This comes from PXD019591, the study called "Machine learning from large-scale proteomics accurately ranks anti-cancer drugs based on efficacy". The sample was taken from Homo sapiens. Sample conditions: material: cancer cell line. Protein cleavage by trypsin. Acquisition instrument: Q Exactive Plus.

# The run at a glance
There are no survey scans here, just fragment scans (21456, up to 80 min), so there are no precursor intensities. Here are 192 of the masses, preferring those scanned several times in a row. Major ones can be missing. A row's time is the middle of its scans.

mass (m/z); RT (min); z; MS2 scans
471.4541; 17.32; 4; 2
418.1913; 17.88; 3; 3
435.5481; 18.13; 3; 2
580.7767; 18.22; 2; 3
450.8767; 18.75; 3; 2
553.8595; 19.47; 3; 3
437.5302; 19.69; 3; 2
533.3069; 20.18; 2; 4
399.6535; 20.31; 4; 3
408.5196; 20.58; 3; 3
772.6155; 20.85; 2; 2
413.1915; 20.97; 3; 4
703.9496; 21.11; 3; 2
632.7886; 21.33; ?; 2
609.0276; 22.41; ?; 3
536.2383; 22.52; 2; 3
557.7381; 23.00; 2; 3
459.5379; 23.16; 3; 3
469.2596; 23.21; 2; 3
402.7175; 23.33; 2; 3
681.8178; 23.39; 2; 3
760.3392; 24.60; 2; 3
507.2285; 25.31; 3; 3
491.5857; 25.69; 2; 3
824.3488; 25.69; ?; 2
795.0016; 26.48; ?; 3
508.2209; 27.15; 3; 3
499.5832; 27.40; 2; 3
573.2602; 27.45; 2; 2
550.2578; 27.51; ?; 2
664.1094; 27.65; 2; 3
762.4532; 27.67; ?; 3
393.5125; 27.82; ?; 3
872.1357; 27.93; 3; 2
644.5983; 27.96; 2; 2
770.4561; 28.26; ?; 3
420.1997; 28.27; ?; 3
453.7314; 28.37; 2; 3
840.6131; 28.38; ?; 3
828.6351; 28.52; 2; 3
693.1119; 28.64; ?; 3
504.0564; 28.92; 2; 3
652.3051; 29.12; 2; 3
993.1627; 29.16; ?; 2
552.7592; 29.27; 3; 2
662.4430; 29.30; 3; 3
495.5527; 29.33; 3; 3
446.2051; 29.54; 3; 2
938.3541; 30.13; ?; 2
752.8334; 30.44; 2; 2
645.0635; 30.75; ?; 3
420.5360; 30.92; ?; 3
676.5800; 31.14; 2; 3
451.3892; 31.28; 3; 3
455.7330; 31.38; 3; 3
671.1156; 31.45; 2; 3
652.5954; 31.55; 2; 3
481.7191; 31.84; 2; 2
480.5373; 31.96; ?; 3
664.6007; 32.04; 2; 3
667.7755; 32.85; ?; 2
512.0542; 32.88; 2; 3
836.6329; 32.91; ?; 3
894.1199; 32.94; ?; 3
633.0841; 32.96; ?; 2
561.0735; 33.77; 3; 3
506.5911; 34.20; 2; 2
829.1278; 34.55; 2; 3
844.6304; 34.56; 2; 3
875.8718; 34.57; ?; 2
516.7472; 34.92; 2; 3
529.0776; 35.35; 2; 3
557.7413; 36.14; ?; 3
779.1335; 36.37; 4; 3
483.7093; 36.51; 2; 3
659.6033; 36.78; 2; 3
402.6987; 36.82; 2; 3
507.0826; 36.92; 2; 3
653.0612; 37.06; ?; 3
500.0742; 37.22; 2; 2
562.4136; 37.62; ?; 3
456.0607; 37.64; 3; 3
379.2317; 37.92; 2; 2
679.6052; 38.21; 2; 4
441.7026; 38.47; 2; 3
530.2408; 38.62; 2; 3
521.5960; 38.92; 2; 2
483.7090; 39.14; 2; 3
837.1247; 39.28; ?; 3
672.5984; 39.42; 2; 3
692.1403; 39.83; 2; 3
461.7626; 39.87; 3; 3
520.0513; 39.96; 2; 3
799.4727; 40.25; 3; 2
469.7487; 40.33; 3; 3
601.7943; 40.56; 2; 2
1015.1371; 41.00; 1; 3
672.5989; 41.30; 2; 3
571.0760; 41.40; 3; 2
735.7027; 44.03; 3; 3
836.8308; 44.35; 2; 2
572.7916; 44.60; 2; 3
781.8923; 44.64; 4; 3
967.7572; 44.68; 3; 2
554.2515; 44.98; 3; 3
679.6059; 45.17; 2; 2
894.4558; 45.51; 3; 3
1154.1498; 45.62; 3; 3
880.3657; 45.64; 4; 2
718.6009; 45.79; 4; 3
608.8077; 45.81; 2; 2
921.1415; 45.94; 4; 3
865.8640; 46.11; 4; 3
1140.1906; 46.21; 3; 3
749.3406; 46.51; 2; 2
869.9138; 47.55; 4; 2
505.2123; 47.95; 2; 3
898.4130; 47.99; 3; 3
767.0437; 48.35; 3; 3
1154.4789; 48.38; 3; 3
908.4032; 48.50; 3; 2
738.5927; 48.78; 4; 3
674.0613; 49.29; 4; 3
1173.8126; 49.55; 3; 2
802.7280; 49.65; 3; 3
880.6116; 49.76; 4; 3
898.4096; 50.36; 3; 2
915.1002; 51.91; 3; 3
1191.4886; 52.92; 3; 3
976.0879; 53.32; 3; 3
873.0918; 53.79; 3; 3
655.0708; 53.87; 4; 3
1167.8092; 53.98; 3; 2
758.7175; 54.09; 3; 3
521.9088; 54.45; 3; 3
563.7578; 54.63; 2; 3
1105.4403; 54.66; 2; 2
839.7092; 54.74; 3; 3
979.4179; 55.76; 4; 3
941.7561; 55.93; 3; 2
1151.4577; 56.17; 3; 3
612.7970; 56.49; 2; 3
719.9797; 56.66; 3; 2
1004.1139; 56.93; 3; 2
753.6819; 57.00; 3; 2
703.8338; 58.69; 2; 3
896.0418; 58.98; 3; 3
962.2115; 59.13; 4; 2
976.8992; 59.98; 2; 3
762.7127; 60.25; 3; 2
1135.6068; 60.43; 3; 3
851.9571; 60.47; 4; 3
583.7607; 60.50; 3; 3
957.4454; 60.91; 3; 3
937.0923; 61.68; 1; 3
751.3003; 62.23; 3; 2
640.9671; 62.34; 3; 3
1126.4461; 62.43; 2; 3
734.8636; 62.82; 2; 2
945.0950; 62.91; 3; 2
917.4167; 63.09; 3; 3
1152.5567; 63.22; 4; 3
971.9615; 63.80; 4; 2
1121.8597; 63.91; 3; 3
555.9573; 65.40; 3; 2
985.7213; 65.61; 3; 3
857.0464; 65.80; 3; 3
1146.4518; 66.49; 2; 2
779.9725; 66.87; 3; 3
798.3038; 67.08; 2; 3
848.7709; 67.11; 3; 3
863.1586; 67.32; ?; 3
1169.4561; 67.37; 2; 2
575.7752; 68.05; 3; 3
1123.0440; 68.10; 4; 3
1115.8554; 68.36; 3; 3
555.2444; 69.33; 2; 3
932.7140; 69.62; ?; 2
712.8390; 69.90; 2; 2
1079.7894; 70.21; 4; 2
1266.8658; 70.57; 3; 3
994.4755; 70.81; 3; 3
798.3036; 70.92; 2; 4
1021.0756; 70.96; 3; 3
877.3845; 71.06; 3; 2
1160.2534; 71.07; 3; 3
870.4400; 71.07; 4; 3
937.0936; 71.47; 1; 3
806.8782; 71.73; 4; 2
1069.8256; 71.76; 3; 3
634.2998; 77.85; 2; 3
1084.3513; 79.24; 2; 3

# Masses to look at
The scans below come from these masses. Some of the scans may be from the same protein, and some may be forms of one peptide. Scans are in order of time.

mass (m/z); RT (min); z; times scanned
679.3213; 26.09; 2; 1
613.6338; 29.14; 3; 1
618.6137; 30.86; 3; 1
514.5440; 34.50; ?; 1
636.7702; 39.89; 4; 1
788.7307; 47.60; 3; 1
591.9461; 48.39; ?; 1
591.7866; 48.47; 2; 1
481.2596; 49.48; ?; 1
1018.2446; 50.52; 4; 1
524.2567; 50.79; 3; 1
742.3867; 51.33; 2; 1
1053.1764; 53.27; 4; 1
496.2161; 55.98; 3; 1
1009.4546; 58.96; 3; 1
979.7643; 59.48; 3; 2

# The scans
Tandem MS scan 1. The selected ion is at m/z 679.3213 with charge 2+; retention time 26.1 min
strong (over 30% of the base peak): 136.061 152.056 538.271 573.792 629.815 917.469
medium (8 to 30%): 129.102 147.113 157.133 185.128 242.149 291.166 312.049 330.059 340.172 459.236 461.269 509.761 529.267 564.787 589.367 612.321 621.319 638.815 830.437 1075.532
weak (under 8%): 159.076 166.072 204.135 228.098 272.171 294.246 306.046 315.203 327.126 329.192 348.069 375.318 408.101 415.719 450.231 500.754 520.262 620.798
Candidate: LAGTSGS[Phospho]DKGLSGK
Posterior probability: 95%
Alternatives: n/a
What each peak is:
538.27 y12-H3PO4²⁺
917.47 y10-H3PO4
573.79 y13-H3PO4²⁺
830.44 y9-H3PO4
157.13 a2
129.10 y1-H2O
459.24 y10-H3PO4²⁺
1075.53 y12-H3PO4
185.13 b2
509.76 y11-H3PO4²⁺
461.27 y5
291.17 y3
589.37 y6
147.11 y1
242.15 b3
204.14 y2
415.72 y9-H3PO4²⁺

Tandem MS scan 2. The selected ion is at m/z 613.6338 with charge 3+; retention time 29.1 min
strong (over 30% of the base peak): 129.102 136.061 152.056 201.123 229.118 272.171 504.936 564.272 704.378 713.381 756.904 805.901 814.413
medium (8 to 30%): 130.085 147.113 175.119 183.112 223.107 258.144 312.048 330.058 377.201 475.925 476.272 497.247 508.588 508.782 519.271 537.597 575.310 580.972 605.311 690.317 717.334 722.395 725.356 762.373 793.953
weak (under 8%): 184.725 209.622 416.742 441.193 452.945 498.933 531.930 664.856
Candidate: LDSPSRS[Phospho]PSKVEVTEK
Posterior probability: 70%
Alternatives: LDSPS[Phospho]RSPSKVEVTEK (prob. 25%); LDSPSRSPS[Phospho]KVEVTEK (prob. 5%)
The peaks do not settle the modification site.
What each peak is for the first candidate:
756.90 y14-H3PO4²⁺
229.12 b2
713.38 y13-H3PO4²⁺
129.10 y1-H2O
814.41 y15-H3PO4²⁺
805.90 y14²⁺
704.38 y6
201.12 a2
537.60 y14³⁺
147.11 y1
130.09 y1-NH3
605.31 y5
377.20 y3
476.27 y4
508.78 y9²⁺
725.36 b7-H3PO4
762.37 y13²⁺
519.27 b10-H3PO4²⁺
508.59 y13³⁺
580.97 precursor-H3PO4³⁺
258.14 y2-H2O
664.86 y12-H3PO4²⁺
416.74 y7²⁺

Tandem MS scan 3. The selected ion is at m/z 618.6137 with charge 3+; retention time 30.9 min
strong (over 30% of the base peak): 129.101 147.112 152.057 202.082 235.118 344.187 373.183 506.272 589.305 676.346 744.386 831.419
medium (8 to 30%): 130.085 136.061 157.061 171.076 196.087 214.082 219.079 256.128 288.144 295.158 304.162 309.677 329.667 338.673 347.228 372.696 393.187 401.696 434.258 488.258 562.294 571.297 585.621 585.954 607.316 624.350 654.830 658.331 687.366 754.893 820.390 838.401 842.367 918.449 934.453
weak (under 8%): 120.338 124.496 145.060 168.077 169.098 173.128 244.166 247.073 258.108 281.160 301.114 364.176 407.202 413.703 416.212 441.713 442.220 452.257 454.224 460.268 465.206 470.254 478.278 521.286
Candidate: HPASLTSSGSSGS[Phospho]PSSSIK
Posterior probability: 99%
Alternatives: n/a
What each peak is:
744.39 y8-H3PO4
235.12 b2
344.19 y7-H3PO4²⁺
506.27 b5
129.10 y1-H2O
589.31 b6-H2O
676.35 b7-H2O
831.42 y9-H3PO4
147.11 y1
372.70 y8-H3PO4²⁺
338.67 b7-H2O²⁺
488.26 b5-H2O
820.39 b9-H2O
607.32 b6
288.14 b3-H2O
687.37 y7-H3PO4
918.45 y10-H3PO4
585.95 precursor-H3PO4³⁺
842.37 y8
304.16 b6²⁺
838.40 b9
434.26 y4
393.19 b4
309.68 y6²⁺
130.09 y1-NH3
256.13 PAS internal
295.16 b6-H2O²⁺
347.23 y3
145.06 SG internal
478.28 a5
454.22 b10-H2O²⁺
465.21 y9²⁺
521.29 y5
416.21 y9-H3PO4²⁺
169.10 PA internal

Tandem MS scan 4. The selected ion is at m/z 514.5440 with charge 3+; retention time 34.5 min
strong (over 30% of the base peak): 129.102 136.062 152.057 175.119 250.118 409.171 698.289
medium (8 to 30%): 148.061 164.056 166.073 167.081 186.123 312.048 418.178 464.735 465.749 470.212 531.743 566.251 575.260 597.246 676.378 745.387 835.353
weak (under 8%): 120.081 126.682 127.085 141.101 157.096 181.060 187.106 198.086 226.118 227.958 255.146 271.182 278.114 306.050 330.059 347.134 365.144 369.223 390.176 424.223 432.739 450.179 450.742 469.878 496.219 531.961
Candidate: QS[Phospho]PSAGVHTFC[Carbamidomethyl]DR
Posterior probability: 95%
Alternatives: n/a
What each peak is:
698.29 y5
175.12 y1
409.17 y6-H2O²⁺
575.26 y10²⁺
597.25 y4
835.35 y6
531.74 y9²⁺
418.18 y6²⁺
566.25 y10-H2O²⁺
496.22 y8²⁺
120.08 F immonium
450.18 y3
198.09 b2-H3PO4

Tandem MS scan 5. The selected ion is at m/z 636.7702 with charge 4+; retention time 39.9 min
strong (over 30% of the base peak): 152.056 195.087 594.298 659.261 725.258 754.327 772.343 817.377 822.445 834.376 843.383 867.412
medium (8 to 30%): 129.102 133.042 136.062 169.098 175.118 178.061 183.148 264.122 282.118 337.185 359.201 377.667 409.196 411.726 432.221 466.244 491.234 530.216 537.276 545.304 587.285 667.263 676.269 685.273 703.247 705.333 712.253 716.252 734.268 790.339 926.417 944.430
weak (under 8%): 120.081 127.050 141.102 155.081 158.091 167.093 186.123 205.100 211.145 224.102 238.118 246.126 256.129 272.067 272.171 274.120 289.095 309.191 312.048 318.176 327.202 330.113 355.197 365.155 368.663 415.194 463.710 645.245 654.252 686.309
Candidate: GHSTGYESDNHTT[Phospho]PILC[Carbamidomethyl]GAQYR
Posterior probability: 40%
Alternatives: GHSTGYES[Phospho]DNHTTPILC[Carbamidomethyl]GAQYR (prob. 25%); GHST[Phospho]GYESDNHTTPILC[Carbamidomethyl]GAQYR (prob. 15%); GHSTGYESDNHT[Phospho]TPILC[Carbamidomethyl]GAQYR (prob. 5%)
The peaks do not settle the modification site.
What each peak is for the first candidate:
754.33 y6
594.30 y5
867.41 y7
725.26 b13-H2O²⁺
195.09 b2
175.12 y1
537.28 y4
133.04 C(cam) immonium
466.24 y3
685.27 b13-H3PO4²⁺
377.67 y6²⁺
790.34 b15-H3PO4²⁺
282.12 b3
167.09 a2
289.10 C[Carbamidomethyl]GA internal
365.16 b4-H2O
158.09 y1-NH3

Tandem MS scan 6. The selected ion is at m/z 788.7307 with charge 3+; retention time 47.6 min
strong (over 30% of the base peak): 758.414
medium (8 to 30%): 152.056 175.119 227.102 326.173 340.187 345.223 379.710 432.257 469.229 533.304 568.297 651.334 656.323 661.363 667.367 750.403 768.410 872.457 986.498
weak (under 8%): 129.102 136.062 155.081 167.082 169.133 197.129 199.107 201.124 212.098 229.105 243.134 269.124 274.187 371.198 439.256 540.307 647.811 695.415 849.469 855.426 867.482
Candidate: VPEIEVTVEGPNNNNPQTSAVR
Posterior probability: 99%
Alternatives: n/a
What each peak is:
758.41 y7
872.46 y8
568.30 b5
533.30 y5
750.40 b7-H2O
379.71 y7²⁺
469.23 PEIE internal
175.12 y1
227.10 PE internal
432.26 y4
986.50 y9
340.19 PEI internal
667.37 b6
345.22 y3
768.41 b7
326.17 b3
656.32 y12²⁺
661.36 y6
197.13 b2
274.19 y2
647.81 y12-NH3²⁺
439.26 b4
849.47 b8-H2O
855.43 y8-NH3
169.13 a2
867.48 b8
199.11 PE-CO internal
201.12 VT internal
243.13 EI internal
371.20 y7-NH3²⁺
269.12 GPN internal
155.08 GP internal

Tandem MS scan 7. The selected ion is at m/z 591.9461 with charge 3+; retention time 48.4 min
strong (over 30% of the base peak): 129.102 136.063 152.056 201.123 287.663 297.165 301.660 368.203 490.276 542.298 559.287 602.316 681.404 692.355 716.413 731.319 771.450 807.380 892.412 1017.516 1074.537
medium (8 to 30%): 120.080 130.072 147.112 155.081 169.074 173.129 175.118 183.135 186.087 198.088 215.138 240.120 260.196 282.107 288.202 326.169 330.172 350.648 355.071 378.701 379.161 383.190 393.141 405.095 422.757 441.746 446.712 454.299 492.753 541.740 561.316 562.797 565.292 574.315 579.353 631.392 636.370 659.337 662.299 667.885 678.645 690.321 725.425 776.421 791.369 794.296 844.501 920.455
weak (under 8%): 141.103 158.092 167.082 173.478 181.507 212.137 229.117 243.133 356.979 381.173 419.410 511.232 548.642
Candidate: RAS[Phospho]APHGPLDMAPFAR
Posterior probability: 99%
Alternatives: n/a
What each peak is:
807.38 y7
692.36 y6
368.20 b4-H3PO4
490.28 y4
1017.52 y9
1074.54 y10
602.32 b6-H3PO4
559.29 precursor-H3PO4³⁺
301.66 b6-H3PO4²⁺
297.17 b3-H3PO4
120.08 F immonium
492.75 b10-H3PO4²⁺
659.34 b7-H3PO4
330.17 b7-H3PO4²⁺
541.74 b10²⁺
561.32 y5
175.12 y1
350.65 b6²⁺
920.46 y8
379.16 b7²⁺
326.17 PLD internal
383.19 GPLD internal
378.70 b8-H3PO4²⁺
158.09 y1-NH3

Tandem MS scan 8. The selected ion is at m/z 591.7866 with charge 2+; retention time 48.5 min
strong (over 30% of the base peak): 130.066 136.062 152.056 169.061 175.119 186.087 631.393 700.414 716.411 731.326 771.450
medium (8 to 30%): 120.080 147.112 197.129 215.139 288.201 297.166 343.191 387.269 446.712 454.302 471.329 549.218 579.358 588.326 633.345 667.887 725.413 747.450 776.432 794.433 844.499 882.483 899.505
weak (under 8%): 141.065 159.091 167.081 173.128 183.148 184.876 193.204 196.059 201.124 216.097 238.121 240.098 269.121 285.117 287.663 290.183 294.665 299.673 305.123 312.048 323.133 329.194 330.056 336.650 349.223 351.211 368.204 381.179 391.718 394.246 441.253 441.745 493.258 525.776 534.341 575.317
Candidate: GQQAS[Phospho]PFVLR
Posterior probability: 99%
Alternatives: n/a
What each peak is:
771.45 y7-H3PO4
631.39 y5
700.41 y6-H3PO4
175.12 y1
186.09 b2
169.06 b2-NH3
899.51 y8-H3PO4
288.20 y2
120.08 F immonium
387.27 y3
534.34 y4

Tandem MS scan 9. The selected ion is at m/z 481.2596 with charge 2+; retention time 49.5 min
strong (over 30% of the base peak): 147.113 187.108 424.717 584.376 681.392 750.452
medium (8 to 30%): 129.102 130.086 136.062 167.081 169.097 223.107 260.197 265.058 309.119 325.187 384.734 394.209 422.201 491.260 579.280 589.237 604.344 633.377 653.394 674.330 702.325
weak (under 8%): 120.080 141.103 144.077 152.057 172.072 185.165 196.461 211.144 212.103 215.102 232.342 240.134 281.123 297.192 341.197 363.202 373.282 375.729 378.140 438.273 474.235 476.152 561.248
Candidate: IPS[Phospho]PNILK
Posterior probability: 99%
Alternatives: n/a
What each peak is:
424.72 y7²⁺
584.38 y5
147.11 y1
750.45 y7-H3PO4
129.10 y1-H2O
604.34 b6-H3PO4
130.09 y1-NH3
589.24 b5
491.26 b5-H3PO4
265.06 PS[Phospho] internal
653.39 y6-H3PO4
260.20 y2
674.33 a6
325.19 PNI internal
702.33 b6
211.14 b2
375.73 y7-H3PO4²⁺
373.28 y3
212.10 PN internal
476.15 PS[Phospho]PN internal
438.27 PNIL internal
378.14 b3

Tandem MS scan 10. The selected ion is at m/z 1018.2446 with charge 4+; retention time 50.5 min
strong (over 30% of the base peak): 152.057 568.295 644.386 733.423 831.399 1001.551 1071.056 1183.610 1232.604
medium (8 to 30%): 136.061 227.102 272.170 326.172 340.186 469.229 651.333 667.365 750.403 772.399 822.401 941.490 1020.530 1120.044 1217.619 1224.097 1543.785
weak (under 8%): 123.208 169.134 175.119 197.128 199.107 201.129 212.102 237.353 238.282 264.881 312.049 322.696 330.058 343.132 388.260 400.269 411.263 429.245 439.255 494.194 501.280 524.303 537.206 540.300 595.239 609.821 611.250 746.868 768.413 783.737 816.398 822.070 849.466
Compared with scan 6, this peptide measures about 1705.78 Da heavier. Recurring here: that scan's b2, b3, b4, b5, b6, b7 and y1. Shifted by that mass, divided by the ion's charge: that scan's y7²⁺ to 1232.60 (y22²⁺ here).
Candidate: VPEIEVTVEGPNNNNPQTSAVRTPT[Phospho]QTN[Deamidated]GSNVPFKPR
Posterior probability: 90%
Alternatives: n/a
What each peak is:
1183.61 y22-H3PO4²⁺
1232.60 y22²⁺
1001.55 y9
644.39 y5
568.30 b5
1071.06 y20-H3PO4²⁺
1020.53 y19-H3PO4²⁺
1120.04 y20²⁺
469.23 PEIE internal
227.10 PE internal
667.37 b6
750.40 b7-H2O
326.17 b3
1224.10 b23²⁺
272.17 y2
1217.62 y11
340.19 PEI internal
822.40 y22³⁺ M+1
941.49 y17-H3PO4²⁺
501.28 y9²⁺
849.47 b8-H2O
822.07 y22³⁺
768.41 b7
197.13 b2
322.70 y5²⁺
439.26 b4
212.10 PN internal
540.30 a5
169.13 a2
400.27 y3
199.11 TP internal
429.25 y7²⁺
175.12 y1

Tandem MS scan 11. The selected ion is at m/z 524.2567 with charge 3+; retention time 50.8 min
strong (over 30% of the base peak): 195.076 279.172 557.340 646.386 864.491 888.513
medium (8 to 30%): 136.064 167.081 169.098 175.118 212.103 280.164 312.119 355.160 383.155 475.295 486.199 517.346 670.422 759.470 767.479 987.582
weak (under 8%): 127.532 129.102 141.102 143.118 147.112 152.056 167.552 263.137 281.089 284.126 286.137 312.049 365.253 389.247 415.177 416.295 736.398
Candidate: MS[Phospho]VDAVEIETLRK
Posterior probability: 99%
Alternatives: n/a
What each peak is:
646.39 y5
888.51 y7
759.47 y6
517.35 y4
486.20 b5-H3PO4
987.58 y8
416.30 y3
147.11 y1
286.14 VDA internal
129.10 y1-H2O

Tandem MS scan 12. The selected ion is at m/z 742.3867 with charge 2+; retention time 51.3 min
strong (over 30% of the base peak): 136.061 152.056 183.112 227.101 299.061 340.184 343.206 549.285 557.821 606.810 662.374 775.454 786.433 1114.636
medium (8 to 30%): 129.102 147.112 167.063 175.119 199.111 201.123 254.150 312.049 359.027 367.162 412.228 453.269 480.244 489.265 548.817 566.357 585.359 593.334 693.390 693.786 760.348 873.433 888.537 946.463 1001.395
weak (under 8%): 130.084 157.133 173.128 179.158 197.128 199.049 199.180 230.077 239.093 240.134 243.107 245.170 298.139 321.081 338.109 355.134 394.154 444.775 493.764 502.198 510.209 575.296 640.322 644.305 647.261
Candidate: ISAPELLLHS[Phospho]PAR
Posterior probability: 99%
Alternatives: n/a
What each peak is:
557.82 y10-H3PO4²⁺
549.29 y5-H3PO4
606.81 y10²⁺
1114.64 y10-H3PO4
662.37 y6-H3PO4
340.18 PEL internal
775.45 y7-H3PO4
343.21 y3
183.11 b2-H2O
227.10 PE internal
175.12 y1
593.33 b6-H2O
412.23 y4-H3PO4
693.39 precursor-H3PO4²⁺
888.54 y8-H3PO4
453.27 PELL internal
873.43 y7
760.35 y6
201.12 b2
480.24 b5-H2O
566.36 PELLL internal
254.15 b3-H2O
647.26 y5
510.21 y4
173.13 a2
444.78 y8-H3PO4²⁺
493.76 y8²⁺
298.14 APE internal

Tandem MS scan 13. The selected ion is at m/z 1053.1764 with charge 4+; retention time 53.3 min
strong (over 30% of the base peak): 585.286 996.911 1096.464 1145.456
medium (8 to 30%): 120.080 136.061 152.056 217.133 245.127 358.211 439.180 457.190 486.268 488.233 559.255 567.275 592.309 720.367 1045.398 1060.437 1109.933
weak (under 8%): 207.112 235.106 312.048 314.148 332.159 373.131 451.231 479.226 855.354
Candidate: FSPFLQTAEDNTQDEVAGAPADHHGPS[Phospho]DEEQGS[Phospho]PPEDK
Posterior probability: 55%
Alternatives: n/a
What each peak is:
585.29 y5
1145.46 y22-H3PO4²⁺
1109.93 y21-H3PO4²⁺
567.28 y5-H2O
245.13 PF internal
592.31 b5
720.37 b6
217.13 PF-CO internal
486.27 PFLQ internal
439.18 PPED internal
120.08 F immonium
358.21 PFL internal
488.23 y4
451.23 a4
479.23 b4
314.15 b3-H2O
207.11 a2
373.13 QDE internal
235.11 b2
332.16 b3

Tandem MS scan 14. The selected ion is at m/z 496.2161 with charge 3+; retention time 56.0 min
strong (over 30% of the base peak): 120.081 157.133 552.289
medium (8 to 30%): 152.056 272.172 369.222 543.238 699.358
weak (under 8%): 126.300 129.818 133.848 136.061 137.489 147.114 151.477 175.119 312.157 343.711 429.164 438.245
Candidate: ALENDFFNS[Phospho]PPR
Posterior probability: 99%
Alternatives: n/a
What each peak is:
120.08 F immonium
552.29 y5-H3PO4
157.13 a2
369.22 y3
699.36 y6-H3PO4
272.17 y2
543.24 b5
175.12 y1
438.25 y4-H3PO4

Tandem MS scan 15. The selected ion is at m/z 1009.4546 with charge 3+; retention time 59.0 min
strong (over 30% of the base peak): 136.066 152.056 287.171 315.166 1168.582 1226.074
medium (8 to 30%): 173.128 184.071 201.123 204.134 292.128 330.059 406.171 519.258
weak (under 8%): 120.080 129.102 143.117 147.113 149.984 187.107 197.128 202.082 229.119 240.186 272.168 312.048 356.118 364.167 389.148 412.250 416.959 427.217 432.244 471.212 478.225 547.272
Candidate: no reliable match

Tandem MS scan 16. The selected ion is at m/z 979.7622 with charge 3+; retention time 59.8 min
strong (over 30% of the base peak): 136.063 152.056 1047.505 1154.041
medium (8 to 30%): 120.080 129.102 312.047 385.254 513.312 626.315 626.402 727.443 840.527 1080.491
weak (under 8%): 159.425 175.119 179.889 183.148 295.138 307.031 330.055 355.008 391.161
Candidate: AAQDFFSTC[Carbamidomethyl]RS[Phospho]PEAC[Carbamidomethyl]C[Carbamidomethyl]ELTLQPLR
Posterior probability: 65%
Alternatives: AAQDFFS[Phospho]TC[Carbamidomethyl]RSPEAC[Carbamidomethyl]C[Carbamidomethyl]ELTLQPLR (prob. 15%); AAQDFFST[Phospho]C[Carbamidomethyl]RSPEAC[Carbamidomethyl]C[Carbamidomethyl]ELTLQPLR (prob. 10%)
The peaks do not settle the modification site.
What each peak is for the first candidate:
1154.04 y19-H3PO4²⁺
727.44 y6
840.53 y7
385.25 y3
1080.49 y18-H3PO4²⁺
120.08 F immonium
513.31 y4
626.40 y5
175.12 y1
391.16 QDF internal

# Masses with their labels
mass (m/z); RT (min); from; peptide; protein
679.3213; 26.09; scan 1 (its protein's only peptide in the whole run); LAGTSGS[Phospho]DKGLSGK; THYN1 (rests on one peptide)
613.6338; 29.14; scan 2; LDSPSRS[Phospho]PSKVEVTEK (site uncertain); C2CD2L
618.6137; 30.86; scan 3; HPASLTSSGSSGS[Phospho]PSSSIK; TANC1
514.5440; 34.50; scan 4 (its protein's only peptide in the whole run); QS[Phospho]PSAGVHTFC[Carbamidomethyl]DR; WDTC1 (rests on one peptide)
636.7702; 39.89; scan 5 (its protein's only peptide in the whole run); GHSTGYESDNHTT[Phospho]PILC[Carbamidomethyl]GAQYR (site uncertain); WT1 (rests on one peptide)
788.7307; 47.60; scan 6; VPEIEVTVEGPNNNNPQTSAVR; GTF2I
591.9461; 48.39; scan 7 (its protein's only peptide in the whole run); RAS[Phospho]APHGPLDMAPFAR; PHETA1 (rests on one peptide)
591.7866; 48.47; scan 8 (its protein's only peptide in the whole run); GQQAS[Phospho]PFVLR; MED18 (rests on one peptide)
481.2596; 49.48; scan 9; IPS[Phospho]PNILK; ZNF318
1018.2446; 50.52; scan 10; VPEIEVTVEGPNNNNPQTSAVRTPT[Phospho]QTN[Deamidated]GSNVPFKPR; GTF2I
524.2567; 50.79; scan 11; MS[Phospho]VDAVEIETLRK; GTF2I
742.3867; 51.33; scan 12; ISAPELLLHS[Phospho]PAR; ZNF318
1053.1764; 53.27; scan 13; FSPFLQTAEDNTQDEVAGAPADHHGPS[Phospho]DEEQGS[Phospho]PPEDK (uncertain); RREB1, if the peptide is right
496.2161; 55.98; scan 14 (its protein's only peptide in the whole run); ALENDFFNS[Phospho]PPR; RRN3 (or a close relative) (rests on one peptide)
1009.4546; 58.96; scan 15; no label; -
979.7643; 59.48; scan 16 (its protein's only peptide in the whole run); AAQDFFSTC[Carbamidomethyl]RS[Phospho]PEAC[Carbamidomethyl]C[Carbamidomethyl]ELTLQPLR (site uncertain); UROD (rests on one peptide)

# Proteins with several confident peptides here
- Scans 6, 10 and 11: 3 peptides of General transcription factor II-I (GTF2I, P78347). These scans cover residues 102-114 and 681-717 of its 998 residues.
- Scans 9 and 12: 2 peptides of Zinc finger protein 318 (ZNF318, Q5VUA4). These scans cover residues 1887-1899 and 2099-2106 of its 2279 residues.